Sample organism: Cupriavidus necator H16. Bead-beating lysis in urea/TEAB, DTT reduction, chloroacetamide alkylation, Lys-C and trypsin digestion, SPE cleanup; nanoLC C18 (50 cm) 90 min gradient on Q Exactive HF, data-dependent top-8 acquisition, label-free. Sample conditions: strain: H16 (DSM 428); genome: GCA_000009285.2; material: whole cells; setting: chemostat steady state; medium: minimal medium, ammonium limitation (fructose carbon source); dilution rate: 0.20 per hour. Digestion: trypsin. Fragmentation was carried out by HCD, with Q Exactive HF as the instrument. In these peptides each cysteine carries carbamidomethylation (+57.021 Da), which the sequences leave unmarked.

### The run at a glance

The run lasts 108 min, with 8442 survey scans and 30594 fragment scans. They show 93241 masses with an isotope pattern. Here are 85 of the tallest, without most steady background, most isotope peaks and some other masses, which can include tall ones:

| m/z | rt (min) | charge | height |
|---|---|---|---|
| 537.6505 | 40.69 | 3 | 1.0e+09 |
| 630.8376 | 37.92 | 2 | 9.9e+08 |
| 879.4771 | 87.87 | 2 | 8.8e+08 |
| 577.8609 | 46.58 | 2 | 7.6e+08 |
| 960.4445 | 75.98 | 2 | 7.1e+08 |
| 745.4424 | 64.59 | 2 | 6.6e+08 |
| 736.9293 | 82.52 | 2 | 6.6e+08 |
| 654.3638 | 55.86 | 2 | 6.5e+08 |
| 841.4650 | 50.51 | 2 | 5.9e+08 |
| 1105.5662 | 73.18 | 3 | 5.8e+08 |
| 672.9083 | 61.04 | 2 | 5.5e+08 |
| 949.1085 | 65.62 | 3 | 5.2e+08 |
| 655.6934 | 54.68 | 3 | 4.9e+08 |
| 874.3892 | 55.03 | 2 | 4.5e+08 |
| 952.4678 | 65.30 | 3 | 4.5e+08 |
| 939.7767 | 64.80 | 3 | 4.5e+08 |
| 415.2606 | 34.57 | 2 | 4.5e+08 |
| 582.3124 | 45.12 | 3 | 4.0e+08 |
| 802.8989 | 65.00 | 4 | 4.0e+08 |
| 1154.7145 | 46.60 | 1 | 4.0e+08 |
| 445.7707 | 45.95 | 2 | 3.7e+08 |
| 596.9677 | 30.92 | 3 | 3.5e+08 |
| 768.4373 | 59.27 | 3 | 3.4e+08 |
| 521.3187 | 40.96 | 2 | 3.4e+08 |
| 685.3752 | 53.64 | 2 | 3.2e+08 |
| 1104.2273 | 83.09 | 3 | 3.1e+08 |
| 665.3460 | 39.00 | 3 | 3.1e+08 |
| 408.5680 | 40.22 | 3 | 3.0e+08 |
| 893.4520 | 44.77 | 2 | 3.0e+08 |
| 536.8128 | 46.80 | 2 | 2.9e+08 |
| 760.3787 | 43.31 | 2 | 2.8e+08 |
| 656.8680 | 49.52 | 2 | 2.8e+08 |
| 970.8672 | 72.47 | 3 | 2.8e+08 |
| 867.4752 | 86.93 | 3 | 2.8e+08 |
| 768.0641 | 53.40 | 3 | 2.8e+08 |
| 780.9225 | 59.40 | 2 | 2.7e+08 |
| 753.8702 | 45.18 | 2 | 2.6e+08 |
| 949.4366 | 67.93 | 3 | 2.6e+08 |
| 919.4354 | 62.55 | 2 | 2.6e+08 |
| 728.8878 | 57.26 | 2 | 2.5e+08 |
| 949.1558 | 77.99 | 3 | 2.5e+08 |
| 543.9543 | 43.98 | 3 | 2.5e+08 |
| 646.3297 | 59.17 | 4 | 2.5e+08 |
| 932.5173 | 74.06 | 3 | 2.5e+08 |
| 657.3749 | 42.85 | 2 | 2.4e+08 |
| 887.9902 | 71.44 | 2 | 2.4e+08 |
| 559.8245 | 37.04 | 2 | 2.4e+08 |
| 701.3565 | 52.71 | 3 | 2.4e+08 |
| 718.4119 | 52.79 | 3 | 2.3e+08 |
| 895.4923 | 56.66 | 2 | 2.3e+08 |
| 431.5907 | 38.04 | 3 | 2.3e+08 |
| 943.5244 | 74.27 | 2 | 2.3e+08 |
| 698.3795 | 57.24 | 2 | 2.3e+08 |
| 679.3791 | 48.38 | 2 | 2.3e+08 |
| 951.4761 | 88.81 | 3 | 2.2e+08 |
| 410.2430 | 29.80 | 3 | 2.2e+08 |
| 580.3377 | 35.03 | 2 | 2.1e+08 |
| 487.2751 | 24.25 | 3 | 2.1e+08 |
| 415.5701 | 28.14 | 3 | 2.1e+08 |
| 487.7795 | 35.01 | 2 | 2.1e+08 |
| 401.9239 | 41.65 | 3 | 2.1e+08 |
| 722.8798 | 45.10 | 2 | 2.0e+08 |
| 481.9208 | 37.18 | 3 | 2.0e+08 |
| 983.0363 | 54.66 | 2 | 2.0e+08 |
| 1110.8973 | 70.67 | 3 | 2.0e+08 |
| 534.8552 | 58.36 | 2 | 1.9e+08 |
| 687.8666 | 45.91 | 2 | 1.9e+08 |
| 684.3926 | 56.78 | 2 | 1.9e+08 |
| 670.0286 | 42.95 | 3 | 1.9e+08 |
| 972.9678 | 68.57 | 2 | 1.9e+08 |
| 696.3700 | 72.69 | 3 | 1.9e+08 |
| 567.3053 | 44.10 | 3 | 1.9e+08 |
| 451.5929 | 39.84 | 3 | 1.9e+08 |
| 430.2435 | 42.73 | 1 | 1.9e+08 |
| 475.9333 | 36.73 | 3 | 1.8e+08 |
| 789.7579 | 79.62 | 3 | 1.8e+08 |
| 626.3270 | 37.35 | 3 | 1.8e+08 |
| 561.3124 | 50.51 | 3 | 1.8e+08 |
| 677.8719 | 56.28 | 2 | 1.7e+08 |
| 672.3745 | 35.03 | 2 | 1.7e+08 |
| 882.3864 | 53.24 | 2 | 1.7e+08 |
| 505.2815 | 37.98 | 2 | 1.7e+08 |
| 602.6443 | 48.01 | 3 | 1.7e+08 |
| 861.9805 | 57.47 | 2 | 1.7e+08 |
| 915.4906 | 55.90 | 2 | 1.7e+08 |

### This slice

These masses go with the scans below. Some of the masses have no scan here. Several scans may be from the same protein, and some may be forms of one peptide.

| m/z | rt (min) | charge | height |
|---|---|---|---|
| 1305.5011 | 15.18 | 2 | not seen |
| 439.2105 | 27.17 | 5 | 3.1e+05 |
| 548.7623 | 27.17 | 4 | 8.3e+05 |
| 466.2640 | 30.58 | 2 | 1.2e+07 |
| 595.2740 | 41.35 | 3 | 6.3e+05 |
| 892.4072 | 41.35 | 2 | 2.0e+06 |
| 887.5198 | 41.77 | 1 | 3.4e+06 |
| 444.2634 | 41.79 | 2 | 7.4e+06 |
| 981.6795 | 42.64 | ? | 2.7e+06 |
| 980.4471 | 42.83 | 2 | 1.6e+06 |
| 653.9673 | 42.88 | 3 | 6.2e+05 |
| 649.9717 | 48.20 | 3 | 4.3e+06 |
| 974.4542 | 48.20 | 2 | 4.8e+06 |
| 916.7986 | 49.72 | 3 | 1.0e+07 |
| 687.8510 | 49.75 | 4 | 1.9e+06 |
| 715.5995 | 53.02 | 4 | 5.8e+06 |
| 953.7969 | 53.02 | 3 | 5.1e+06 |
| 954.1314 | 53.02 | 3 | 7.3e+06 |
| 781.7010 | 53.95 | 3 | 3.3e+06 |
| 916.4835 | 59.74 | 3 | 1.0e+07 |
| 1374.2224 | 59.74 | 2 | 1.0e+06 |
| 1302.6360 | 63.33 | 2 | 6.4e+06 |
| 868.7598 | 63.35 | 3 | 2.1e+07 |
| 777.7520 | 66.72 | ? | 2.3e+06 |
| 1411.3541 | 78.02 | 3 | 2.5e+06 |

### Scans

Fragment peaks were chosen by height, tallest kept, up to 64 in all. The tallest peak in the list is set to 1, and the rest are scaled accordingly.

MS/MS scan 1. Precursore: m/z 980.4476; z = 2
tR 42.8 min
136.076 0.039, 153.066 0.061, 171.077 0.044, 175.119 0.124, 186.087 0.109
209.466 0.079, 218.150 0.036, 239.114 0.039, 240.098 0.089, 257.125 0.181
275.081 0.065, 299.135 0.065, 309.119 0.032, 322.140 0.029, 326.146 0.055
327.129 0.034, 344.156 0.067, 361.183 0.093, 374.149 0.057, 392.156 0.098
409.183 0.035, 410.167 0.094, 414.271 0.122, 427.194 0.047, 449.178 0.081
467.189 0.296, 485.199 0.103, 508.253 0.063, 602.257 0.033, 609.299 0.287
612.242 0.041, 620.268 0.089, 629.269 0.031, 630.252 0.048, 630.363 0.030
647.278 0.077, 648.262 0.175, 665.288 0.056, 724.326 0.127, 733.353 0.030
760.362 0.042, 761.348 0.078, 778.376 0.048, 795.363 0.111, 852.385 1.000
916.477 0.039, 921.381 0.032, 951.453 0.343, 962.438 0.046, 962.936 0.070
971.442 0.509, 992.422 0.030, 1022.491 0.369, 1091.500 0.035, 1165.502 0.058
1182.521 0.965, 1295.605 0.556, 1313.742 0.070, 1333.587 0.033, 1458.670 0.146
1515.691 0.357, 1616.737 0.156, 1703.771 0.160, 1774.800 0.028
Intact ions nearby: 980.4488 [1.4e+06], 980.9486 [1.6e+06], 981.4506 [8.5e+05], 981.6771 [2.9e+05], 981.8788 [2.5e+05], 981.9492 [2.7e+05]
Peptide matches: {"QGASTGYICAVGADTFGER": "99%"}
Source protein: 2-Keto-3-deoxygluconate kinase (kdgK, Q0K1X2)
Identified fragments:
136.076 0.039 Imm-Y, 153.066 0.061 none, 171.077 0.044 none, 175.119 0.124 y1, 186.087 0.109 b2
209.466 0.079 none, 218.150 0.036 none, 239.114 0.039 b3-H2O, 240.098 0.089 b3-NH3, 257.125 0.181 b3
275.081 0.065 none, 299.135 0.065 none, 309.119 0.032 none, 322.140 0.029 internal TGY, 326.146 0.055 b4-H2O
327.129 0.034 b4-NH3, 344.156 0.067 b4, 361.183 0.093 y3, 374.149 0.057 none, 392.156 0.098 none
409.183 0.035 none, 410.167 0.094 none, 414.271 0.122 none, 427.194 0.047 b5-H2O, 449.178 0.081 none
467.189 0.296 none, 485.199 0.103 b6-NH3, 508.253 0.063 y4, 602.257 0.033 none, 609.299 0.287 y5
612.242 0.041 none, 620.268 0.089 none, 629.269 0.031 none, 630.252 0.048 none, 630.363 0.030 none
647.278 0.077 b7-H2O, 648.262 0.175 b7-NH3, 665.288 0.056 b7, 724.326 0.127 y6, 733.353 0.030 none
760.362 0.042 b8-H2O, 761.348 0.078 b8-NH3, 778.376 0.048 b8, 795.363 0.111 y7, 852.385 1.000 y8
916.477 0.039 none, 921.381 0.032 b9-NH3, 951.453 0.343 y9, 962.438 0.046 none, 962.936 0.070 none
971.442 0.509 p-H2O^2, 992.422 0.030 b10-NH3, 1022.491 0.369 y10, 1091.500 0.035 none, 1165.502 0.058 y11-NH3
1182.521 0.965 y11, 1295.605 0.556 y12, 1313.742 0.070 none, 1333.587 0.033 b14-H2O, 1458.670 0.146 y13
1515.691 0.357 y14, 1616.737 0.156 y15, 1703.771 0.160 y16, 1774.800 0.028 y17

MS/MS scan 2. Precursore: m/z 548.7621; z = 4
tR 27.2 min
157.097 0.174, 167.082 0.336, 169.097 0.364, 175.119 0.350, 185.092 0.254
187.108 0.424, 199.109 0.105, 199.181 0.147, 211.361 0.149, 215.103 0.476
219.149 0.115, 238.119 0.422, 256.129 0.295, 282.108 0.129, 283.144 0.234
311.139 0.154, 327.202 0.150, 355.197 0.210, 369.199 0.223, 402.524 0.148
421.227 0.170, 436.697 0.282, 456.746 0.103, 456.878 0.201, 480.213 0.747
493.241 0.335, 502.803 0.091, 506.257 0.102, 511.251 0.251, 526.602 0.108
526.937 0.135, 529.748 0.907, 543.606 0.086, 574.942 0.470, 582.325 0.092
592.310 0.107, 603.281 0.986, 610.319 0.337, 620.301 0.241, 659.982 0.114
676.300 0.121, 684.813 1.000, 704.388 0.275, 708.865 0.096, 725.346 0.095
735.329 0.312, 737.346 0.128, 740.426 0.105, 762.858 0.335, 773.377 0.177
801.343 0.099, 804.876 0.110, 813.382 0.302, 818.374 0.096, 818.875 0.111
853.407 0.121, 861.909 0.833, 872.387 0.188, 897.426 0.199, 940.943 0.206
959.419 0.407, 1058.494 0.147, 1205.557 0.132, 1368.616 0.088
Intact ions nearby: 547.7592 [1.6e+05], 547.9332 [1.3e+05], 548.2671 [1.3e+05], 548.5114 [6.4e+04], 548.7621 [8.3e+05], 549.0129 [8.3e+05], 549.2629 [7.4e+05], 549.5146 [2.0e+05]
Peptide matches: {"VDPSAPTGVYFVSHDNHGHR": "99%"}
Source protein: 2-Keto-3-deoxygluconate kinase (kdgK, Q0K1X2)
Identified fragments:
157.097 0.174 internal GV, 167.082 0.336 internal PS-H2O, 169.097 0.364 internal AP, 175.119 0.350 y1, 185.092 0.254 internal PS
187.108 0.424 a2, 199.109 0.105 internal PT, 199.181 0.147 none, 211.361 0.149 none, 215.103 0.476 b2
219.149 0.115 none, 238.119 0.422 internal PSA-H2O, 256.129 0.295 internal PSA, 282.108 0.129 none, 283.144 0.234 internal YF-CO
311.139 0.154 internal YF, 327.202 0.150 none, 355.197 0.210 internal PTGV, 369.199 0.223 y3, 402.524 0.148 y10^3
421.227 0.170 none, 436.697 0.282 y7^2, 456.746 0.103 none, 456.878 0.201 y11^3, 480.213 0.747 y8^2
493.241 0.335 none, 502.803 0.091 none, 506.257 0.102 y4, 511.251 0.251 internal PSAPTG, 526.602 0.108 none
526.937 0.135 none, 529.748 0.907 y9^2, 543.606 0.086 none, 574.942 0.470 y15^3, 582.325 0.092 none
592.310 0.107 none, 603.281 0.986 y10^2, 610.319 0.337 none, 620.301 0.241 y5, 659.982 0.114 y18^3
676.300 0.121 y11-NH3^2, 684.813 1.000 y11^2, 704.388 0.275 none, 708.865 0.096 none, 725.346 0.095 b8
735.329 0.312 y6, 737.346 0.128 none, 740.426 0.105 none, 762.858 0.335 y13^2, 773.377 0.177 none
801.343 0.099 none, 804.876 0.110 y14-NH3^2, 813.382 0.302 y14^2, 818.374 0.096 none, 818.875 0.111 none
853.407 0.121 none, 861.909 0.833 y15^2, 872.387 0.188 y7, 897.426 0.199 y16^2, 940.943 0.206 none
959.419 0.407 y8, 1058.494 0.147 y9, 1205.557 0.132 y10, 1368.616 0.088 y11

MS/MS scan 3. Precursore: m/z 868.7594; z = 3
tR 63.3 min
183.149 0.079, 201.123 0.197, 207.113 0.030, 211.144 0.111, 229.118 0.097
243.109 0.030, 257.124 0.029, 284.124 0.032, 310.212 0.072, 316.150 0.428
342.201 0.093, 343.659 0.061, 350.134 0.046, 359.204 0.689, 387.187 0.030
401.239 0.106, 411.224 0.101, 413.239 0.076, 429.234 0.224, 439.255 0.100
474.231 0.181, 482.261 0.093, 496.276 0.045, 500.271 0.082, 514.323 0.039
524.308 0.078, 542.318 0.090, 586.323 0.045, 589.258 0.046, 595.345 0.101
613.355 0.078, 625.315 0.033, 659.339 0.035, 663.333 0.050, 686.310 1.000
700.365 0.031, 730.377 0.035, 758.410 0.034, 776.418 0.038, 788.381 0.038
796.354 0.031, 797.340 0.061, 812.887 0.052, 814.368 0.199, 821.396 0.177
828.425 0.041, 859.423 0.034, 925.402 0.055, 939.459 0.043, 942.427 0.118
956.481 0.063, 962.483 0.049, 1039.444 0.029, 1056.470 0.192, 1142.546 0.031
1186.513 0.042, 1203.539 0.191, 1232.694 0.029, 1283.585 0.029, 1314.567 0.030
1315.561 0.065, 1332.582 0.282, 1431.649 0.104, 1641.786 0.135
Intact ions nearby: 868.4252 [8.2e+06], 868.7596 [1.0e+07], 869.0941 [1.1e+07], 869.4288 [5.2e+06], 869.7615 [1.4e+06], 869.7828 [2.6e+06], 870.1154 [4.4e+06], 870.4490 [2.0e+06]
Peptide matches: {"SIDILAYGEPLVEFNQQPDDPSR as its M+1 isotope": "99%"}
Source protein: 2-Keto-3-deoxygluconate kinase (kdgK, Q0K1X2)
Identified fragments:
183.149 0.079 internal PL-CO, 201.123 0.197 b2, 207.113 0.030 none, 211.144 0.111 internal PL, 229.118 0.097 internal ID
243.109 0.030 internal NQ, 257.124 0.029 internal QQ, 284.124 0.032 internal GEP, 310.212 0.072 internal PLV, 316.150 0.428 b3
342.201 0.093 internal IDI, 343.659 0.061 y6^2, 350.134 0.046 internal YGE, 359.204 0.689 y3, 387.187 0.030 none
401.239 0.106 a4, 411.224 0.101 b4-H2O, 413.239 0.076 internal DILA, 429.234 0.224 b4, 439.255 0.100 internal EPLV
474.231 0.181 y4, 482.261 0.093 none, 496.276 0.045 none, 500.271 0.082 none, 514.323 0.039 a5
524.308 0.078 b5-H2O, 542.318 0.090 b5, 586.323 0.045 internal PLVEF, 589.258 0.046 y5, 595.345 0.101 b6-H2O
613.355 0.078 b6, 625.315 0.033 none, 659.339 0.035 none, 663.333 0.050 none, 686.310 1.000 y6
700.365 0.031 internal PLVEFN, 730.377 0.035 none, 758.410 0.034 b7-H2O, 776.418 0.038 b7, 788.381 0.038 none
796.354 0.031 y7-H2O, 797.340 0.061 y7-NH3, 812.887 0.052 y14-NH3^2, 814.368 0.199 y7, 821.396 0.177 y14^2
828.425 0.041 none, 859.423 0.034 none, 925.402 0.055 y8-NH3, 939.459 0.043 none, 942.427 0.118 y8
956.481 0.063 none, 962.483 0.049 b9, 1039.444 0.029 y9-NH3, 1056.470 0.192 y9, 1142.546 0.031 none
1186.513 0.042 y10-NH3, 1203.539 0.191 y10, 1232.694 0.029 none, 1283.585 0.029 none, 1314.567 0.030 y11-H2O
1315.561 0.065 y11-NH3, 1332.582 0.282 y11, 1431.649 0.104 y12, 1641.786 0.135 y14

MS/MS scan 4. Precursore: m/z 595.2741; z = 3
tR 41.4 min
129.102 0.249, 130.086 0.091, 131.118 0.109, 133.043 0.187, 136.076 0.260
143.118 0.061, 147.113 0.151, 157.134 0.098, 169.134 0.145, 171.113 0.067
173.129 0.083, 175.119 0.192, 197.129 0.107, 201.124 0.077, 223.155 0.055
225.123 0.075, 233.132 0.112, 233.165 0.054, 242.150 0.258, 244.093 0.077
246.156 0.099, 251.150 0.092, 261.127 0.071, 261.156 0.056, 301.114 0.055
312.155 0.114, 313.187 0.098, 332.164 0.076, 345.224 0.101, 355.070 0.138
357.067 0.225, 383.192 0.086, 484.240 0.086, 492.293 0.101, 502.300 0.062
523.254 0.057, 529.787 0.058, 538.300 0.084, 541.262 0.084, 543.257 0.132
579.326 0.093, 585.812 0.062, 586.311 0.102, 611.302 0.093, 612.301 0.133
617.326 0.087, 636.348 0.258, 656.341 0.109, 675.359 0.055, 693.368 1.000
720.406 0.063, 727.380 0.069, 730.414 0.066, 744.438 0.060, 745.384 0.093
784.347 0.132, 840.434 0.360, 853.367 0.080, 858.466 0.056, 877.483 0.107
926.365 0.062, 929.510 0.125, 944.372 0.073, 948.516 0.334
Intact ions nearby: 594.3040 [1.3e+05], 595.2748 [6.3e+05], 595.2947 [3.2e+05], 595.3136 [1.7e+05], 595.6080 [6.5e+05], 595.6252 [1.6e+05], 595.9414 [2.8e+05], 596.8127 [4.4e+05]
Peptide matches: {"PVDATGAGDCFGGSFVAR": "99%"}
Source protein: 2-Keto-3-deoxygluconate kinase (kdgK, Q0K1X2)
Identified fragments:
129.102 0.249 none, 130.086 0.091 none, 131.118 0.109 none, 133.043 0.187 Imm-C(cam), 136.076 0.260 none
143.118 0.061 internal VA-CO, 147.113 0.151 none, 157.134 0.098 none, 169.134 0.145 a2, 171.113 0.067 internal VA
173.129 0.083 none, 175.119 0.192 y1, 197.129 0.107 b2, 201.124 0.077 none, 223.155 0.055 none
225.123 0.075 none, 233.132 0.112 none, 233.165 0.054 none, 242.150 0.258 none, 244.093 0.077 internal AGD
246.156 0.099 y2, 251.150 0.092 none, 261.127 0.071 none, 261.156 0.056 none, 301.114 0.055 internal GAGD
312.155 0.114 b3, 313.187 0.098 none, 332.164 0.076 none, 345.224 0.101 y3, 355.070 0.138 none
357.067 0.225 none, 383.192 0.086 b4, 484.240 0.086 b5, 492.293 0.101 y4, 502.300 0.062 none
523.254 0.057 b6-H2O, 529.787 0.058 none, 538.300 0.084 none, 541.262 0.084 b6, 543.257 0.132 none
579.326 0.093 y5, 585.812 0.062 none, 586.311 0.102 none, 611.302 0.093 none, 612.301 0.133 b7
617.326 0.087 none, 636.348 0.258 y6, 656.341 0.109 none, 675.359 0.055 y7-H2O, 693.368 1.000 y7
720.406 0.063 none, 727.380 0.069 none, 730.414 0.066 none, 744.438 0.060 none, 745.384 0.093 none
784.347 0.132 b9, 840.434 0.360 y8, 853.367 0.080 none, 858.466 0.056 none, 877.483 0.107 none
926.365 0.062 b10-H2O, 929.510 0.125 none, 944.372 0.073 b10, 948.516 0.334 none

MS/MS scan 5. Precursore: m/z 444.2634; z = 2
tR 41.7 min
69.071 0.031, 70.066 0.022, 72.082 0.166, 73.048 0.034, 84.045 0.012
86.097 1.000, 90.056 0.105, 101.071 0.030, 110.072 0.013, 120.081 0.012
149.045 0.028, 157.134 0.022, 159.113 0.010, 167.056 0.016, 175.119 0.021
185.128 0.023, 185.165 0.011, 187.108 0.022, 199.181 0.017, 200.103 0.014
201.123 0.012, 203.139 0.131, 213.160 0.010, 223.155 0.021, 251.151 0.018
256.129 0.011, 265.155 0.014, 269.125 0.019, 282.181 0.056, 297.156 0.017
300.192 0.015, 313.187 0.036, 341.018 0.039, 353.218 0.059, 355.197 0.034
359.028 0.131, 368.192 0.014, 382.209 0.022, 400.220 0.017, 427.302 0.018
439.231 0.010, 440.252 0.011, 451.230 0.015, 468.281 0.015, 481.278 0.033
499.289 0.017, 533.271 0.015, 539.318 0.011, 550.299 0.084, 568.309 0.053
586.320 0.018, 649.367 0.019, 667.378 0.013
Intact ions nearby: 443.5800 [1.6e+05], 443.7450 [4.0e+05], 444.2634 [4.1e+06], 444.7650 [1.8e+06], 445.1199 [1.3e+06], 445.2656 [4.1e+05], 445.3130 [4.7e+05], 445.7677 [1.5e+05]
Peptide matches: {"LAQSVSVIA": "99%"}
Source protein: 2-Keto-3-deoxygluconate kinase (kdgK, Q0K1X2)
Identified fragments:
69.071 0.031 none, 70.066 0.022 none, 72.082 0.166 Imm-V, 73.048 0.034 none, 84.045 0.012 Imm-Q-NH3
86.097 1.000 Imm-L/I, 90.056 0.105 y1, 101.071 0.030 Imm-Q, 110.072 0.013 none, 120.081 0.012 none
149.045 0.028 none, 157.134 0.022 a2, 159.113 0.010 internal SV-CO, 167.056 0.016 none, 175.119 0.021 none
185.128 0.023 b2, 185.165 0.011 internal VI-CO, 187.108 0.022 internal SV, 199.181 0.017 none, 200.103 0.014 internal AQ
201.123 0.012 none, 203.139 0.131 y2, 213.160 0.010 internal VI, 223.155 0.021 none, 251.151 0.018 none
256.129 0.011 none, 265.155 0.014 none, 269.125 0.019 none, 282.181 0.056 internal SVI-H2O, 297.156 0.017 none
300.192 0.015 internal SVI, 313.187 0.036 b3, 341.018 0.039 none, 353.218 0.059 none, 355.197 0.034 none
359.028 0.131 none, 368.192 0.014 none, 382.209 0.022 b4-H2O, 400.220 0.017 b4, 427.302 0.018 none
439.231 0.010 none, 440.252 0.011 none, 451.230 0.015 none, 468.281 0.015 none, 481.278 0.033 b5-H2O
499.289 0.017 b5, 533.271 0.015 none, 539.318 0.011 none, 550.299 0.084 none, 568.309 0.053 b6-H2O
586.320 0.018 b6, 649.367 0.019 none, 667.378 0.013 b7-H2O

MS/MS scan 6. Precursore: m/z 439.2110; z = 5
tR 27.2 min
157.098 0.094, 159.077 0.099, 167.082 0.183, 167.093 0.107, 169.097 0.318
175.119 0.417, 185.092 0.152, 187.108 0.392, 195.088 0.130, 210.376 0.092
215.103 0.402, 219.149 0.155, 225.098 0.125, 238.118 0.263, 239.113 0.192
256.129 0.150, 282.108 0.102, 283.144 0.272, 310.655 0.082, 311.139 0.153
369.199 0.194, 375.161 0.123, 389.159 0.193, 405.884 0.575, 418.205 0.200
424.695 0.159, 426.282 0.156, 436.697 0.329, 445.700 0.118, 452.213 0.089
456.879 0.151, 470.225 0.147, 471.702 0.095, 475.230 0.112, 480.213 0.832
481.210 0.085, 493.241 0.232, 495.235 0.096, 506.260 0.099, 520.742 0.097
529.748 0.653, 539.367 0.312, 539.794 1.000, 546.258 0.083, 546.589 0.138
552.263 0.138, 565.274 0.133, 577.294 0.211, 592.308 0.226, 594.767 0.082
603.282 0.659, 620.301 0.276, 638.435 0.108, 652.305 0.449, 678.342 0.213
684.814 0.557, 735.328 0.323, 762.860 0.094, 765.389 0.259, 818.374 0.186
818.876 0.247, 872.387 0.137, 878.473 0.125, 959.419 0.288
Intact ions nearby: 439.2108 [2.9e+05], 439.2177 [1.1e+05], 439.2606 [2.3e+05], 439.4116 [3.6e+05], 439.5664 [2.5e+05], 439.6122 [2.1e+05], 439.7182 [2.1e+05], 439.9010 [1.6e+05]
Same neutral mass as scan 2, at another charge and at about the same time. Recurring here: that scan's y7^2, y8, y8^2, y9^2, y10^2, y11^2, y11^3 and y13^2.
Peptide matches: {"VDPSAPTGVYFVSHDNHGHR": "99%"}
Source protein: 2-Keto-3-deoxygluconate kinase (kdgK, Q0K1X2)
Identified fragments:
157.098 0.094 internal GV, 159.077 0.099 internal SA, 167.082 0.183 internal PS-H2O, 167.093 0.107 internal HG-CO, 169.097 0.318 internal AP
175.119 0.417 y1, 185.092 0.152 internal PS, 187.108 0.392 a2, 195.088 0.130 internal HG, 210.376 0.092 none
215.103 0.402 b2, 219.149 0.155 none, 225.098 0.125 internal SH, 238.118 0.263 internal PSA-H2O, 239.113 0.192 none
256.129 0.150 internal PSA, 282.108 0.102 none, 283.144 0.272 internal YF-CO, 310.655 0.082 y5^2, 311.139 0.153 internal YF
369.199 0.194 y3, 375.161 0.123 none, 389.159 0.193 none, 405.884 0.575 none, 418.205 0.200 none
424.695 0.159 none, 426.282 0.156 none, 436.697 0.329 y7^2, 445.700 0.118 none, 452.213 0.089 b5-H2O
456.879 0.151 y11^3, 470.225 0.147 b5, 471.702 0.095 y8-NH3^2, 475.230 0.112 none, 480.213 0.832 y8^2
481.210 0.085 none, 493.241 0.232 none, 495.235 0.096 none, 506.260 0.099 y4, 520.742 0.097 y9-H2O^2
529.748 0.653 y9^2, 539.367 0.312 none, 539.794 1.000 none, 546.258 0.083 none, 546.589 0.138 none
552.263 0.138 none, 565.274 0.133 none, 577.294 0.211 none, 592.308 0.226 none, 594.767 0.082 y10-NH3^2
603.282 0.659 y10^2, 620.301 0.276 y5, 638.435 0.108 none, 652.305 0.449 none, 678.342 0.213 none
684.814 0.557 y11^2, 735.328 0.323 y6, 762.860 0.094 y13^2, 765.389 0.259 none, 818.374 0.186 none
818.876 0.247 none, 872.387 0.137 y7, 878.473 0.125 none, 959.419 0.288 y8
Probable co-eluting peptide: RGLVIVTGATGSGK (3+, m/z 439.26): b4 426.282, b5 539.367, y7 577.294, b6 638.435, y8 678.342

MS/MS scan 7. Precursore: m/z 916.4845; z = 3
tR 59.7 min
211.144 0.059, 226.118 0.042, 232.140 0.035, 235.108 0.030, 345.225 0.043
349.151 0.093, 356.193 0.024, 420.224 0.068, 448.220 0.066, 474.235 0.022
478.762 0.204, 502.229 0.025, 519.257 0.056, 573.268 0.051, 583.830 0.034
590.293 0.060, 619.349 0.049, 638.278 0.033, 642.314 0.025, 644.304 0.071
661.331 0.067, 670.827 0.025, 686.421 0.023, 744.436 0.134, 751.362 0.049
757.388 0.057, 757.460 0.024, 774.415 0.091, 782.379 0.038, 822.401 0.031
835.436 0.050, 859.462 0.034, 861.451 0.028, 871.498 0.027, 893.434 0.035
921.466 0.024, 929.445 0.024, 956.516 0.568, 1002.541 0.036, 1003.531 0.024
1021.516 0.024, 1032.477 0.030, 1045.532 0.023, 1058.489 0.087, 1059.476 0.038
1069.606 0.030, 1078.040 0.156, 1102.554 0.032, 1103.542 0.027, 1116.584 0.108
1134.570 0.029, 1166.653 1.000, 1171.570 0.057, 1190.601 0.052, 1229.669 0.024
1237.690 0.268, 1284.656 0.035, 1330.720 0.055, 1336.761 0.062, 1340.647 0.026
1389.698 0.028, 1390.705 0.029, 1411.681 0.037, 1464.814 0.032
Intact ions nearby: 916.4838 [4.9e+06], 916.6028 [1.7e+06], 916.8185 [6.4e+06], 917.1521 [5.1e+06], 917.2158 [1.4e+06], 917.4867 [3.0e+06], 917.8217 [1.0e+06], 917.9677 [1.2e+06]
Peptide matches: {"YANVAAALSTTGYGAVAPIPDAQTVLGR": "99%"}
Source protein: 2-Keto-3-deoxygluconate kinase (kdgK, Q0K1X2)
Identified fragments:
211.144 0.059 internal PI, 226.118 0.042 none, 232.140 0.035 y2, 235.108 0.030 b2, 345.225 0.043 y3
349.151 0.093 b3, 356.193 0.024 internal ANVA, 420.224 0.068 a4, 448.220 0.066 b4, 474.235 0.022 none
478.762 0.204 y9^2, 502.229 0.025 b5-NH3, 519.257 0.056 b5, 573.268 0.051 b6-NH3, 583.830 0.034 y11^2
590.293 0.060 b6, 619.349 0.049 y12^2, 638.278 0.033 none, 642.314 0.025 none, 644.304 0.071 b7-NH3
661.331 0.067 b7, 670.827 0.025 none, 686.421 0.023 none, 744.436 0.134 y7, 751.362 0.049 none
757.388 0.057 b8-NH3, 757.460 0.024 none, 774.415 0.091 b8, 782.379 0.038 none, 822.401 0.031 none
835.436 0.050 none, 859.462 0.034 y8, 861.451 0.028 b9, 871.498 0.027 none, 893.434 0.035 none
921.466 0.024 none, 929.445 0.024 none, 956.516 0.568 y9, 1002.541 0.036 none, 1003.531 0.024 none
1021.516 0.024 none, 1032.477 0.030 none, 1045.532 0.023 b11-H2O, 1058.489 0.087 none, 1059.476 0.038 none
1069.606 0.030 y10, 1078.040 0.156 none, 1102.554 0.032 b12-H2O, 1103.542 0.027 b12-NH3, 1116.584 0.108 none
1134.570 0.029 none, 1166.653 1.000 y11, 1171.570 0.057 none, 1190.601 0.052 none, 1229.669 0.024 none
1237.690 0.268 y12, 1284.656 0.035 none, 1330.720 0.055 none, 1336.761 0.062 y13, 1340.647 0.026 b14
1389.698 0.028 none, 1390.705 0.029 none, 1411.681 0.037 b15, 1464.814 0.032 y15

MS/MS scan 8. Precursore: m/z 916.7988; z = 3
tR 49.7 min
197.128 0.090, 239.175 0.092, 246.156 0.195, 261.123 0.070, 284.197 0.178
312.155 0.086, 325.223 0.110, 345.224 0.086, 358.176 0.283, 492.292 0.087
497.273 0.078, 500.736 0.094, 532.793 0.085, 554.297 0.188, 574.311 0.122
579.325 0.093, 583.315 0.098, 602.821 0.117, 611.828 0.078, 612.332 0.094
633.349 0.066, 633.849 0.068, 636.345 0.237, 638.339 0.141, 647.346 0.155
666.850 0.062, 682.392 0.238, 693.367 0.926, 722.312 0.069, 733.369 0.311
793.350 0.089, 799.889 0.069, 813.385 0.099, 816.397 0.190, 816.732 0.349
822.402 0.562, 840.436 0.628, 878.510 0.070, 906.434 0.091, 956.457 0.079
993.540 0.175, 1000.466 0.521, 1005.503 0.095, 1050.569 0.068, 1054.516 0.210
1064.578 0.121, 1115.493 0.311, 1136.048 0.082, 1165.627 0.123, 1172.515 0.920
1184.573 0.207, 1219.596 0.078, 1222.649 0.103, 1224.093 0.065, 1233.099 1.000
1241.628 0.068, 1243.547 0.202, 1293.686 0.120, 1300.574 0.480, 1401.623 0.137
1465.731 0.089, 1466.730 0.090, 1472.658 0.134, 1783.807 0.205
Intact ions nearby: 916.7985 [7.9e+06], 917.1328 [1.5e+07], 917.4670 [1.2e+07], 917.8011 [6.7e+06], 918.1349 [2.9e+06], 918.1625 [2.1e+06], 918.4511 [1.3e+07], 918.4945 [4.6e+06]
Against scan 4, the neutral mass is about 964.57 Da heavier. Shared peaks include that scan's y2, y3, y4, y5, y6, y7 and y8.
Peptide matches: {"ALVPPYPVKPVDATGAGDCFGGSFVAR": "99%"}
Source protein: 2-Keto-3-deoxygluconate kinase (kdgK, Q0K1X2)
Identified fragments:
197.128 0.090 internal VP, 239.175 0.092 none, 246.156 0.195 y2, 261.123 0.070 internal PY, 284.197 0.178 b3
312.155 0.086 internal PVD, 325.223 0.110 internal PVK, 345.224 0.086 y3, 358.176 0.283 internal PPY, 492.292 0.087 y4
497.273 0.078 none, 500.736 0.094 y9^2, 532.793 0.085 none, 554.297 0.188 internal PPYPV, 574.311 0.122 none
579.325 0.093 y5, 583.315 0.098 none, 602.821 0.117 none, 611.828 0.078 none, 612.332 0.094 none
633.349 0.066 none, 633.849 0.068 none, 636.345 0.237 y6, 638.339 0.141 none, 647.346 0.155 none
666.850 0.062 none, 682.392 0.238 internal PPYPVK, 693.367 0.926 y7, 722.312 0.069 none, 733.369 0.311 none
793.350 0.089 none, 799.889 0.069 none, 813.385 0.099 none, 816.397 0.190 none, 816.732 0.349 none
822.402 0.562 y24^3, 840.436 0.628 y8, 878.510 0.070 none, 906.434 0.091 none, 956.457 0.079 y19^2
993.540 0.175 none, 1000.466 0.521 y9, 1005.503 0.095 none, 1050.569 0.068 none, 1054.516 0.210 y21^2
1064.578 0.121 none, 1115.493 0.311 y10, 1136.048 0.082 y22^2, 1165.627 0.123 none, 1172.515 0.920 y11
1184.573 0.207 y23^2, 1219.596 0.078 none, 1222.649 0.103 none, 1224.093 0.065 y24-H2O^2, 1233.099 1.000 y24^2
1241.628 0.068 none, 1243.547 0.202 y12, 1293.686 0.120 none, 1300.574 0.480 y13, 1401.623 0.137 y14
1465.731 0.089 none, 1466.730 0.090 none, 1472.658 0.134 y15, 1783.807 0.205 y18

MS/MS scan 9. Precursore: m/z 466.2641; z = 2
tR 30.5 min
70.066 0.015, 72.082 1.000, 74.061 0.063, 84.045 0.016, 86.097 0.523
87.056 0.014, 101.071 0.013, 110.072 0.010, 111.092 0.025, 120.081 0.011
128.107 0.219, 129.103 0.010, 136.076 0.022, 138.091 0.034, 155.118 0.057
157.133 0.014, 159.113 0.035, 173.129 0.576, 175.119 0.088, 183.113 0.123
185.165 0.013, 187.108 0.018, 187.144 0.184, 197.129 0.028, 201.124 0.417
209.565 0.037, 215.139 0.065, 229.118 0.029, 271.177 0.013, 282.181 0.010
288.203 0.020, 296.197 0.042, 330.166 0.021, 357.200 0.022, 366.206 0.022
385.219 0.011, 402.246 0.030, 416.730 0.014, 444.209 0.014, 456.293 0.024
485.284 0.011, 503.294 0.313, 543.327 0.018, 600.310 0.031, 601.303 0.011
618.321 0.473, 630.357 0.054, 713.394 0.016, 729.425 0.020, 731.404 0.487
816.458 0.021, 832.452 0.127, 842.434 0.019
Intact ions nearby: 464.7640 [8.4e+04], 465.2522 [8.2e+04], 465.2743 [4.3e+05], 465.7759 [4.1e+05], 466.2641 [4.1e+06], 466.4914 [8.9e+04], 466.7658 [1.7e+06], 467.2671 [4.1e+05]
Peptide matches: {"VTLDTNLR": "99%"}
Source protein: 2-Keto-3-deoxygluconate kinase (kdgK, Q0K1X2)
Identified fragments:
70.066 0.015 none, 72.082 1.000 Imm-V, 74.061 0.063 Imm-T, 84.045 0.016 none, 86.097 0.523 Imm-L/I
87.056 0.014 Imm-N, 101.071 0.013 none, 110.072 0.010 none, 111.092 0.025 none, 120.081 0.011 none
128.107 0.219 none, 129.103 0.010 none, 136.076 0.022 none, 138.091 0.034 none, 155.118 0.057 none
157.133 0.014 none, 159.113 0.035 none, 173.129 0.576 a2, 175.119 0.088 y1, 183.113 0.123 b2-H2O
185.165 0.013 none, 187.108 0.018 none, 187.144 0.184 internal TL-CO, 197.129 0.028 internal TL-H2O, 201.124 0.417 b2
209.565 0.037 none, 215.139 0.065 internal TL, 229.118 0.029 internal LD, 271.177 0.013 y2-NH3, 282.181 0.010 none
288.203 0.020 y2, 296.197 0.042 b3-H2O, 330.166 0.021 internal TLD, 357.200 0.022 y6-H2O^2, 366.206 0.022 y6^2
385.219 0.011 y3-NH3, 402.246 0.030 y3, 416.730 0.014 y7^2, 444.209 0.014 internal LDTN, 456.293 0.024 none
485.284 0.011 y4-H2O, 503.294 0.313 y4, 543.327 0.018 none, 600.310 0.031 y5-H2O, 601.303 0.011 none
618.321 0.473 y5, 630.357 0.054 none, 713.394 0.016 y6-H2O, 729.425 0.020 none, 731.404 0.487 y6
816.458 0.021 none, 832.452 0.127 y7, 842.434 0.019 none

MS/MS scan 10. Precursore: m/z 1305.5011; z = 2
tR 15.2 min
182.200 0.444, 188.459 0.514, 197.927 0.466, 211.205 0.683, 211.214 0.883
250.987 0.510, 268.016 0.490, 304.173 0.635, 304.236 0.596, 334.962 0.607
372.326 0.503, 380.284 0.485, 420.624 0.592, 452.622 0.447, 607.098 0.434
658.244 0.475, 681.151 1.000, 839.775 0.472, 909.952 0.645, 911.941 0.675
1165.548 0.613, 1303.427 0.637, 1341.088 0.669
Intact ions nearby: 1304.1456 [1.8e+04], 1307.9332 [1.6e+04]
Peptide matches: no peptide assigned

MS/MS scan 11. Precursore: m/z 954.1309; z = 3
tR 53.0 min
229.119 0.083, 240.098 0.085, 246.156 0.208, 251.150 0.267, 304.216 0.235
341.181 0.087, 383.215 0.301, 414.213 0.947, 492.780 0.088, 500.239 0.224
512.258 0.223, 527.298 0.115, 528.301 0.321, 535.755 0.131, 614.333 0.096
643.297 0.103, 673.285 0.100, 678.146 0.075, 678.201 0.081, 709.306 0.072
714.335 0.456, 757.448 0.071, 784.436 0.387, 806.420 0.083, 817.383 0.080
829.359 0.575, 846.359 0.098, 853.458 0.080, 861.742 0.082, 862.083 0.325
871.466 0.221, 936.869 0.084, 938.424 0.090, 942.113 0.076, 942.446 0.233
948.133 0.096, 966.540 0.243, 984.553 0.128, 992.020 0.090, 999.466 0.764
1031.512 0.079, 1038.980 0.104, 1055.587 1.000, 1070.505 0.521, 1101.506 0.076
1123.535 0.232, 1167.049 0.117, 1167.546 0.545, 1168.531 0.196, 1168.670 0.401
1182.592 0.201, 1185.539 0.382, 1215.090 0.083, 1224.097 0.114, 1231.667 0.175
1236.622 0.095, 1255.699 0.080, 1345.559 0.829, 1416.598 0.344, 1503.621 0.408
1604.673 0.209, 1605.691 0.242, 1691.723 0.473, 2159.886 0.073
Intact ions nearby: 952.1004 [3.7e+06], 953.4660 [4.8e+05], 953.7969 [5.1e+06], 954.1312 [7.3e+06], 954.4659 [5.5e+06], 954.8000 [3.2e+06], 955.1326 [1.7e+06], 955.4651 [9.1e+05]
Peptide matches: {"YLHLSGISLAISTSACDAGLDAMEHAR as its M+1 isotope": "99%"}
Source protein: 2-Keto-3-deoxygluconate kinase (kdgK, Q0K1X2)
Identified fragments:
229.119 0.083 internal LD, 240.098 0.085 none, 246.156 0.208 y2, 251.150 0.267 internal LH, 304.216 0.235 none
341.181 0.087 none, 383.215 0.301 y3, 414.213 0.947 b3, 492.780 0.088 b9^2, 500.239 0.224 y9^2
512.258 0.223 y4, 527.298 0.115 b4, 528.301 0.321 b10^2, 535.755 0.131 y10^2, 614.333 0.096 b5
643.297 0.103 y5, 673.285 0.100 y12^2, 678.146 0.075 none, 678.201 0.081 none, 709.306 0.072 none
714.335 0.456 y6, 757.448 0.071 none, 784.436 0.387 b7, 806.420 0.083 none, 817.383 0.080 none
829.359 0.575 y7, 846.359 0.098 y16^2, 853.458 0.080 b8-H2O, 861.742 0.082 y25^3, 862.083 0.325 y25^3 13C
871.466 0.221 b8, 936.869 0.084 none, 938.424 0.090 y18^2, 942.113 0.076 none, 942.446 0.233 y8
948.133 0.096 none, 966.540 0.243 b9-H2O, 984.553 0.128 b9, 992.020 0.090 none, 999.466 0.764 y9
1031.512 0.079 none, 1038.980 0.104 none, 1055.587 1.000 b10, 1070.505 0.521 y10, 1101.506 0.076 none
1123.535 0.232 y22^2, 1167.049 0.117 y23^2, 1167.546 0.545 y23^2 13C, 1168.531 0.196 none, 1168.670 0.401 b11
1182.592 0.201 none, 1185.539 0.382 y11, 1215.090 0.083 y24-NH3^2, 1224.097 0.114 none, 1231.667 0.175 none
1236.622 0.095 none, 1255.699 0.080 b12, 1345.559 0.829 y12, 1416.598 0.344 y13, 1503.621 0.408 y14
1604.673 0.209 y15, 1605.691 0.242 none, 1691.723 0.473 y16, 2159.886 0.073 none

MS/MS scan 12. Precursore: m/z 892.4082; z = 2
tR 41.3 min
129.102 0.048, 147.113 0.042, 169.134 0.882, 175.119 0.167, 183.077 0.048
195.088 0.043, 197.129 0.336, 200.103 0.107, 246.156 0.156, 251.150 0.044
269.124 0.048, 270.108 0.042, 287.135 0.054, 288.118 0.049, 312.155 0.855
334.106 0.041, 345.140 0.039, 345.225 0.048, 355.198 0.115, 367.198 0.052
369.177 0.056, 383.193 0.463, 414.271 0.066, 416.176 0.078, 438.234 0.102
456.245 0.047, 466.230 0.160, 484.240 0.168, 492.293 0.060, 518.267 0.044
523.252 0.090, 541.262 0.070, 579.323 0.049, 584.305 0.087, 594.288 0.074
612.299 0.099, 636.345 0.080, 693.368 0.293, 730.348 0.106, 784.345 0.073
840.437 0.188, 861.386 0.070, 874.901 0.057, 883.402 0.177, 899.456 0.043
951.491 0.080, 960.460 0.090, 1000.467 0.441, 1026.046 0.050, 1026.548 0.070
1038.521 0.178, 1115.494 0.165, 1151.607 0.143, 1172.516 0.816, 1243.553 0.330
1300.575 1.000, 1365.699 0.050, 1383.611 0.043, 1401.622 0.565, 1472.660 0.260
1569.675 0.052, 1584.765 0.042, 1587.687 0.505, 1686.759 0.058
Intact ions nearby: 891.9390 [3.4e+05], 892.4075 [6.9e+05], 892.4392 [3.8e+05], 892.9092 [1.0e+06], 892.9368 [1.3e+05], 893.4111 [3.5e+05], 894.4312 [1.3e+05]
Same neutral mass as scan 4, in a different charge state and at about the same time. The peaks in common include that scan's y1, y2, y3, y4, y5, y6, y7 and y8.
Peptide matches: {"PVDATGAGDCFGGSFVAR": "99%"}
Source protein: 2-Keto-3-deoxygluconate kinase (kdgK, Q0K1X2)
Identified fragments:
129.102 0.048 none, 147.113 0.042 none, 169.134 0.882 a2, 175.119 0.167 y1, 183.077 0.048 none
195.088 0.043 none, 197.129 0.336 b2, 200.103 0.107 none, 246.156 0.156 y2, 251.150 0.044 none
269.124 0.048 none, 270.108 0.042 internal DAT-H2O, 287.135 0.054 internal TGAG, 288.118 0.049 internal DAT, 312.155 0.855 b3
334.106 0.041 none, 345.140 0.039 internal DATG, 345.225 0.048 y3, 355.198 0.115 a4, 367.198 0.052 none
369.177 0.056 none, 383.193 0.463 b4, 414.271 0.066 none, 416.176 0.078 none, 438.234 0.102 none
456.245 0.047 a5, 466.230 0.160 b5-H2O, 484.240 0.168 b5, 492.293 0.060 y4, 518.267 0.044 none
523.252 0.090 b6-H2O, 541.262 0.070 b6, 579.323 0.049 y5, 584.305 0.087 a7, 594.288 0.074 b7-H2O
612.299 0.099 b7, 636.345 0.080 y6, 693.368 0.293 y7, 730.348 0.106 none, 784.345 0.073 b9
840.437 0.188 y8, 861.386 0.070 none, 874.901 0.057 none, 883.402 0.177 p-H2O^2, 899.456 0.043 none
951.491 0.080 none, 960.460 0.090 none, 1000.467 0.441 y9, 1026.046 0.050 none, 1026.548 0.070 none
1038.521 0.178 none, 1115.494 0.165 y10, 1151.607 0.143 none, 1172.516 0.816 y11, 1243.553 0.330 y12
1300.575 1.000 y13, 1365.699 0.050 none, 1383.611 0.043 y14-H2O, 1401.622 0.565 y14, 1472.660 0.260 y15
1569.675 0.052 y16-H2O, 1584.765 0.042 none, 1587.687 0.505 y16, 1686.759 0.058 y17

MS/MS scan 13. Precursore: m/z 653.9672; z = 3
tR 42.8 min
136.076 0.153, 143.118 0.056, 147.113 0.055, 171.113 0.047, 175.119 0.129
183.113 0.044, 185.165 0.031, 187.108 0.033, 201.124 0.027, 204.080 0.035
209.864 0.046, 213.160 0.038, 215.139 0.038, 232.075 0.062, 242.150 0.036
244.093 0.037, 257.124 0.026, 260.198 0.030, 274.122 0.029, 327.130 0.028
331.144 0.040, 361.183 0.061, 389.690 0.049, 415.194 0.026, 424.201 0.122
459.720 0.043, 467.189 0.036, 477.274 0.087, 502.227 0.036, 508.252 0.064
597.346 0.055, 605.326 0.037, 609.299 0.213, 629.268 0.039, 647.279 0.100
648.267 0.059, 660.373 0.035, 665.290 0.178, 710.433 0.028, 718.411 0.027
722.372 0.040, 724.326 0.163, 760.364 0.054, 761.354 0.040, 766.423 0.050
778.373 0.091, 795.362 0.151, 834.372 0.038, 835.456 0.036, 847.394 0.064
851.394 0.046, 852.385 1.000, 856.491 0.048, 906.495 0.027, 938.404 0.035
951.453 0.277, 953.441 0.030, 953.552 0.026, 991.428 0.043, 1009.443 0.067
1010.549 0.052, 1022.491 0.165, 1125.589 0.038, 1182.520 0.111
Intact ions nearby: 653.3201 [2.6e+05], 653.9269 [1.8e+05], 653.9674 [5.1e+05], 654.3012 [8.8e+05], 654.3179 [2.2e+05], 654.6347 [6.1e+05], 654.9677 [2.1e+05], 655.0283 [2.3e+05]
Same neutral mass as scan 1, in a different charge state and at about the same time. The peaks in common include that scan's y4, y5, y6, y7, y8, y9, y10 and y11.
Peptide matches: {"QGASTGYICAVGADTFGER": "99%"}
Source protein: 2-Keto-3-deoxygluconate kinase (kdgK, Q0K1X2)
Identified fragments:
136.076 0.153 Imm-Y, 143.118 0.056 internal AV-CO, 147.113 0.055 none, 171.113 0.047 internal AV, 175.119 0.129 y1
183.113 0.044 none, 185.165 0.031 none, 187.108 0.033 none, 201.124 0.027 none, 204.080 0.035 internal CA-CO
209.864 0.046 none, 213.160 0.038 none, 215.139 0.038 none, 232.075 0.062 internal CA, 242.150 0.036 none
244.093 0.037 internal GAD, 257.124 0.026 b3, 260.198 0.030 none, 274.122 0.029 internal IC, 327.130 0.028 b4-NH3
331.144 0.040 internal CAV, 361.183 0.061 y3, 389.690 0.049 none, 415.194 0.026 none, 424.201 0.122 none
459.720 0.043 none, 467.189 0.036 none, 477.274 0.087 none, 502.227 0.036 b6, 508.252 0.064 y4
597.346 0.055 none, 605.326 0.037 none, 609.299 0.213 y5, 629.268 0.039 none, 647.279 0.100 b7-H2O
648.267 0.059 b7-NH3, 660.373 0.035 none, 665.290 0.178 b7, 710.433 0.028 none, 718.411 0.027 none
722.372 0.040 none, 724.326 0.163 y6, 760.364 0.054 b8-H2O, 761.354 0.040 b8-NH3, 766.423 0.050 none
778.373 0.091 b8, 795.362 0.151 y7, 834.372 0.038 y8-H2O, 835.456 0.036 none, 847.394 0.064 none
851.394 0.046 none, 852.385 1.000 y8, 856.491 0.048 none, 906.495 0.027 none, 938.404 0.035 b9
951.453 0.277 y9, 953.441 0.030 none, 953.552 0.026 none, 991.428 0.043 b10-H2O, 1009.443 0.067 b10
1010.549 0.052 none, 1022.491 0.165 y10, 1125.589 0.038 none, 1182.520 0.111 y11

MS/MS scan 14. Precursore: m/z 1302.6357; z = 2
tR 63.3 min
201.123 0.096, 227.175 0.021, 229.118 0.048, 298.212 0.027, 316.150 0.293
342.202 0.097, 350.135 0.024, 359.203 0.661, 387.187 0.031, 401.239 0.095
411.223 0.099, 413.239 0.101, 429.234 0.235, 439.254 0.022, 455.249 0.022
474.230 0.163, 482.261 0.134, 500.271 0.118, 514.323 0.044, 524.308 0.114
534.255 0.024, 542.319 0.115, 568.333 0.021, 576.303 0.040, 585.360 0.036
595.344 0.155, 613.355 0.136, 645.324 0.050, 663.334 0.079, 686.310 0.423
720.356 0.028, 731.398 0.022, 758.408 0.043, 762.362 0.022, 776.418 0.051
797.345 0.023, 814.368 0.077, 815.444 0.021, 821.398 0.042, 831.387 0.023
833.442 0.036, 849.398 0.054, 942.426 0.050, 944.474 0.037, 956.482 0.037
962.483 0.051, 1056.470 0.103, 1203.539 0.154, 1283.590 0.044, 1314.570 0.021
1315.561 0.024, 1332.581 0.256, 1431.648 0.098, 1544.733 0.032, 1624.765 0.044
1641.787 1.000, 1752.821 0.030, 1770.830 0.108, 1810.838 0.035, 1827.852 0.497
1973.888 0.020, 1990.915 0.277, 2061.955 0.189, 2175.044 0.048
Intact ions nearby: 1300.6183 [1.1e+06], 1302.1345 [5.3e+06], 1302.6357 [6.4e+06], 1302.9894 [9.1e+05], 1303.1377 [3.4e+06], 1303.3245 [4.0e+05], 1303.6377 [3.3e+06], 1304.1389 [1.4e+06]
Peptide matches: {"SIDILAYGEPLVEFNQQPDDPSR as its M+1 isotope": "99%"}
Source protein: 2-Keto-3-deoxygluconate kinase (kdgK, Q0K1X2)
Identified fragments:
201.123 0.096 b2, 227.175 0.021 internal IL, 229.118 0.048 internal ID, 298.212 0.027 internal ILA, 316.150 0.293 b3
342.202 0.097 internal IDI, 350.135 0.024 internal YGE, 359.203 0.661 y3, 387.187 0.031 none, 401.239 0.095 a4
411.223 0.099 b4-H2O, 413.239 0.101 internal DILA, 429.234 0.235 b4, 439.254 0.022 internal EPLV, 455.249 0.022 none
474.230 0.163 y4, 482.261 0.134 none, 500.271 0.118 none, 514.323 0.044 a5, 524.308 0.114 b5-H2O
534.255 0.024 none, 542.319 0.115 b5, 568.333 0.021 none, 576.303 0.040 none, 585.360 0.036 a6
595.344 0.155 b6-H2O, 613.355 0.136 b6, 645.324 0.050 none, 663.334 0.079 none, 686.310 0.423 y6
720.356 0.028 none, 731.398 0.022 none, 758.408 0.043 b7-H2O, 762.362 0.022 none, 776.418 0.051 b7
797.345 0.023 y7-NH3, 814.368 0.077 y7, 815.444 0.021 none, 821.398 0.042 y14^2, 831.387 0.023 none
833.442 0.036 b8, 849.398 0.054 none, 942.426 0.050 y8, 944.474 0.037 b9-H2O, 956.482 0.037 none
962.483 0.051 b9, 1056.470 0.103 y9, 1203.539 0.154 y10, 1283.590 0.044 none, 1314.570 0.021 y11-H2O
1315.561 0.024 y11-NH3, 1332.581 0.256 y11, 1431.648 0.098 y12, 1544.733 0.032 y13, 1624.765 0.044 y14-NH3
1641.787 1.000 y14, 1752.821 0.030 y15-H2O, 1770.830 0.108 y15, 1810.838 0.035 y16-NH3, 1827.852 0.497 y16
1973.888 0.020 y17-NH3, 1990.915 0.277 y17, 2061.955 0.189 y18, 2175.044 0.048 y19

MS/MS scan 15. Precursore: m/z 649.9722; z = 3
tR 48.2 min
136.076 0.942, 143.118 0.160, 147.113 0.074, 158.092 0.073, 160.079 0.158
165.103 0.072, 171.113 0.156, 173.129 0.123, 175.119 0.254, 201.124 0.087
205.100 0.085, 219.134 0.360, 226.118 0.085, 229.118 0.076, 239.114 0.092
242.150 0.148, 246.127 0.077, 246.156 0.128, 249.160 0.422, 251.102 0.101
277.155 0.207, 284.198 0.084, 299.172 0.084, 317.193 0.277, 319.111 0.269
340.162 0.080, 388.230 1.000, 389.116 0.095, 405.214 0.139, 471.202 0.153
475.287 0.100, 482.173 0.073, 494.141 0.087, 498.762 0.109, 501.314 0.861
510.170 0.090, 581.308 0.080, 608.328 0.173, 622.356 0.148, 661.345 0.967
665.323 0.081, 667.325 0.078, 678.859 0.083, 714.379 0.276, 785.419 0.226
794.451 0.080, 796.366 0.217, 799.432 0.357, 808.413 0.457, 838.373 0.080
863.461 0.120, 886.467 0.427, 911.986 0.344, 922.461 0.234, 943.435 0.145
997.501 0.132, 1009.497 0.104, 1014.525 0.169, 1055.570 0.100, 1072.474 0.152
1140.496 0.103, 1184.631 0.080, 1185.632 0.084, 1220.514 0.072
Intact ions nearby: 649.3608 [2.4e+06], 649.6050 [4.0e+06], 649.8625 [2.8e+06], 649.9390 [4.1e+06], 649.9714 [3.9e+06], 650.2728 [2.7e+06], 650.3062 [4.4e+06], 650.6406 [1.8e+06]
Peptide matches: {"YLQGFGGDTSNFCIAAAR": "99%"}
Source protein: 2-Keto-3-deoxygluconate kinase (kdgK, Q0K1X2)
Identified fragments:
136.076 0.942 Imm-Y, 143.118 0.160 none, 147.113 0.074 none, 158.092 0.073 y1-NH3, 160.079 0.158 none
165.103 0.072 none, 171.113 0.156 none, 173.129 0.123 none, 175.119 0.254 y1, 201.124 0.087 none
205.100 0.085 none, 219.134 0.360 none, 226.118 0.085 none, 229.118 0.076 none, 239.114 0.092 none
242.150 0.148 internal LQ, 246.127 0.077 none, 246.156 0.128 y2, 249.160 0.422 a2, 251.102 0.101 none
277.155 0.207 b2, 284.198 0.084 none, 299.172 0.084 internal LQG, 317.193 0.277 y3, 319.111 0.269 none
340.162 0.080 none, 388.230 1.000 y4, 389.116 0.095 none, 405.214 0.139 b3, 471.202 0.153 none
475.287 0.100 none, 482.173 0.073 none, 494.141 0.087 none, 498.762 0.109 none, 501.314 0.861 y5
510.170 0.090 none, 581.308 0.080 none, 608.328 0.173 none, 622.356 0.148 none, 661.345 0.967 y6
665.323 0.081 none, 667.325 0.078 none, 678.859 0.083 none, 714.379 0.276 none, 785.419 0.226 none
794.451 0.080 none, 796.366 0.217 none, 799.432 0.357 none, 808.413 0.457 y7, 838.373 0.080 b8
863.461 0.120 none, 886.467 0.427 none, 911.986 0.344 none, 922.461 0.234 y8, 943.435 0.145 none
997.501 0.132 none, 1009.497 0.104 y9, 1014.525 0.169 none, 1055.570 0.100 none, 1072.474 0.152 none
1140.496 0.103 b11, 1184.631 0.080 none, 1185.632 0.084 none, 1220.514 0.072 none

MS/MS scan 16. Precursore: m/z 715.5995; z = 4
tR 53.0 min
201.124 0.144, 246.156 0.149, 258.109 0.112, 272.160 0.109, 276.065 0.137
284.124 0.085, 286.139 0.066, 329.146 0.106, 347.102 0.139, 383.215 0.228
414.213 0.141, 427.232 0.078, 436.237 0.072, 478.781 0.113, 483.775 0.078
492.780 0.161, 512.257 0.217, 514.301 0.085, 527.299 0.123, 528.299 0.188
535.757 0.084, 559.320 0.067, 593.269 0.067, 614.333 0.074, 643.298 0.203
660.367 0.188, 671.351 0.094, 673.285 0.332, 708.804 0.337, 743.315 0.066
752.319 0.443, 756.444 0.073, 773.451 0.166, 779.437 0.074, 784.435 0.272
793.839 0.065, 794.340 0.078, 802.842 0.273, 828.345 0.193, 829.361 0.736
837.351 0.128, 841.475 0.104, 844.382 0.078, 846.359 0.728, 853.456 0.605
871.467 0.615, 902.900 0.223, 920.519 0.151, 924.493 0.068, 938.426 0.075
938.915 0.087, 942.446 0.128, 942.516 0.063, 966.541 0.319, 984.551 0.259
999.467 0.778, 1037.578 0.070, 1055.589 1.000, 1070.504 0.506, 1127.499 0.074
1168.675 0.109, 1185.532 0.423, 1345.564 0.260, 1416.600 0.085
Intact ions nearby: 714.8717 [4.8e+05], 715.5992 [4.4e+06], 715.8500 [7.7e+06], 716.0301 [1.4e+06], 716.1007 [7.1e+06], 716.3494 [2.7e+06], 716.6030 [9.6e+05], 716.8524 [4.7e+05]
Peptide matches: {"YLHLSGISLAISTSACDAGLDAMEHAR": "99%"}
Source protein: 2-Keto-3-deoxygluconate kinase (kdgK, Q0K1X2)
Identified fragments:
201.124 0.144 internal LS, 246.156 0.149 y2, 258.109 0.112 none, 272.160 0.109 internal SLA, 276.065 0.137 internal CD
284.124 0.085 none, 286.139 0.066 internal GLD, 329.146 0.106 none, 347.102 0.139 internal ACD, 383.215 0.228 y3
414.213 0.141 b3, 427.232 0.078 b8-H2O^2, 436.237 0.072 b8^2, 478.781 0.113 none, 483.775 0.078 b9-H2O^2
492.780 0.161 b9^2, 512.257 0.217 y4, 514.301 0.085 none, 527.299 0.123 b4, 528.299 0.188 b10^2
535.757 0.084 y10^2, 559.320 0.067 none, 593.269 0.067 y11^2, 614.333 0.074 b5, 643.298 0.203 y5
660.367 0.188 none, 671.351 0.094 b6, 673.285 0.332 y12^2, 708.804 0.337 y13^2, 743.315 0.066 y14-H2O^2
752.319 0.443 y14^2, 756.444 0.073 a7, 773.451 0.166 none, 779.437 0.074 none, 784.435 0.272 b7
793.839 0.065 y15-H2O^2, 794.340 0.078 y15-H2O^2 13C, 802.842 0.273 y15^2, 828.345 0.193 none, 829.361 0.736 y7
837.351 0.128 y16-H2O^2, 841.475 0.104 none, 844.382 0.078 none, 846.359 0.728 y16^2, 853.456 0.605 b8-H2O
871.467 0.615 b8, 902.900 0.223 y17^2, 920.519 0.151 none, 924.493 0.068 none, 938.426 0.075 y18^2
938.915 0.087 none, 942.446 0.128 y8, 942.516 0.063 none, 966.541 0.319 b9-H2O, 984.551 0.259 b9
999.467 0.778 y9, 1037.578 0.070 b10-H2O, 1055.589 1.000 b10, 1070.504 0.506 y10, 1127.499 0.074 none
1168.675 0.109 b11, 1185.532 0.423 y11, 1345.564 0.260 y12, 1416.600 0.085 y13

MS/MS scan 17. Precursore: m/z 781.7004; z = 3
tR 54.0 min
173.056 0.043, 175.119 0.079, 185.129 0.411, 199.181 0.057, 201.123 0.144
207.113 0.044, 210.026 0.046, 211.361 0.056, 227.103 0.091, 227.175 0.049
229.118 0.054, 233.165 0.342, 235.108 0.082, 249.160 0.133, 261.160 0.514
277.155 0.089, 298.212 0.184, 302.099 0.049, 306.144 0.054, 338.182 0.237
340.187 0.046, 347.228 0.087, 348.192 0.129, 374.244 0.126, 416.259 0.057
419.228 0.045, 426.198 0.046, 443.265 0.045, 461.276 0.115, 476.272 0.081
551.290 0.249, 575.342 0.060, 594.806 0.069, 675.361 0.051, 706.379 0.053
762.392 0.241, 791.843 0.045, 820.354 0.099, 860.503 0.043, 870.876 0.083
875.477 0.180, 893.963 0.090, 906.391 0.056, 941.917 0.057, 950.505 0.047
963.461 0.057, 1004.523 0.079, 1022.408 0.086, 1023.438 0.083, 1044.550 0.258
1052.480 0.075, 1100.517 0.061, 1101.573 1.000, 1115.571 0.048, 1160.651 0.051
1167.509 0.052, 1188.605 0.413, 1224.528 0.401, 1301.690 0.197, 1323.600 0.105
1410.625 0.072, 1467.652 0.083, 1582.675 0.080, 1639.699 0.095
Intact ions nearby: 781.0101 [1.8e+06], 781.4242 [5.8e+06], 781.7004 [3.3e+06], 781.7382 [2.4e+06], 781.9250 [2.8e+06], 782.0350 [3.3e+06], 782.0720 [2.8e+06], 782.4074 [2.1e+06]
Peptide matches: unidentified

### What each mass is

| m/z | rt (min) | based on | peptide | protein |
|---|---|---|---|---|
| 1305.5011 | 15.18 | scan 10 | not assigned | - |
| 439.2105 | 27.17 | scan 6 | VDPSAPTGVYFVSHDNHGHR | kdgK |
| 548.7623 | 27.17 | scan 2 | VDPSAPTGVYFVSHDNHGHR | kdgK |
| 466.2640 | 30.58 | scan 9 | VTLDTNLR | kdgK |
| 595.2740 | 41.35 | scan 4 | PVDATGAGDCFGGSFVAR | kdgK |
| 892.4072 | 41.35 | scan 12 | PVDATGAGDCFGGSFVAR | kdgK |
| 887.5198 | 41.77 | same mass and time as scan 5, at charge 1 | LAQSVSVIA | kdgK |
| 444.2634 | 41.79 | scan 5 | LAQSVSVIA | kdgK |
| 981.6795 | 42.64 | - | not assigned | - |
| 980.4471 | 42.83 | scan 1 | QGASTGYICAVGADTFGER | kdgK |
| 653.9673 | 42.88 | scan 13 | QGASTGYICAVGADTFGER | kdgK |
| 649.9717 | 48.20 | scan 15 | YLQGFGGDTSNFCIAAAR | kdgK |
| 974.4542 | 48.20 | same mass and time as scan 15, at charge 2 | YLQGFGGDTSNFCIAAAR | kdgK |
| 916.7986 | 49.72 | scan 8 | ALVPPYPVKPVDATGAGDCFGGSFVAR | kdgK |
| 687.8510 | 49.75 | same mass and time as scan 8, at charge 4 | ALVPPYPVKPVDATGAGDCFGGSFVAR | kdgK |
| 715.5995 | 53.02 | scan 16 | YLHLSGISLAISTSACDAGLDAMEHAR | kdgK |
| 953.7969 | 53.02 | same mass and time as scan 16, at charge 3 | YLHLSGISLAISTSACDAGLDAMEHAR | kdgK |
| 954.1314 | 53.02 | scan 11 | YLHLSGISLAISTSACDAGLDAMEHAR as its M+1 isotope | kdgK |
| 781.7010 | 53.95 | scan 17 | not assigned | - |
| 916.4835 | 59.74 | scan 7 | YANVAAALSTTGYGAVAPIPDAQTVLGR | kdgK |
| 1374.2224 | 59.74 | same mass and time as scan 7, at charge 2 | YANVAAALSTTGYGAVAPIPDAQTVLGR | kdgK |
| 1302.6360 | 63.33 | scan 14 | SIDILAYGEPLVEFNQQPDDPSR as its M+1 isotope | kdgK |
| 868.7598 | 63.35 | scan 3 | SIDILAYGEPLVEFNQQPDDPSR as its M+1 isotope | kdgK |
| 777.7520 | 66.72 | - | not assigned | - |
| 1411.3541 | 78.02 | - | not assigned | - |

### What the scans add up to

- Scans 1, 2, 3, 4, 5, 6, 7, 8, 9, 11, 12, 13, 14, 15 and 16: 10 peptides of 2-Keto-3-deoxygluconate kinase (kdgK, Q0K1X2). These scans cover residues 2-61, 78-97, 125-151, 157-164, 236-262 and 275-311 of its 311 residues.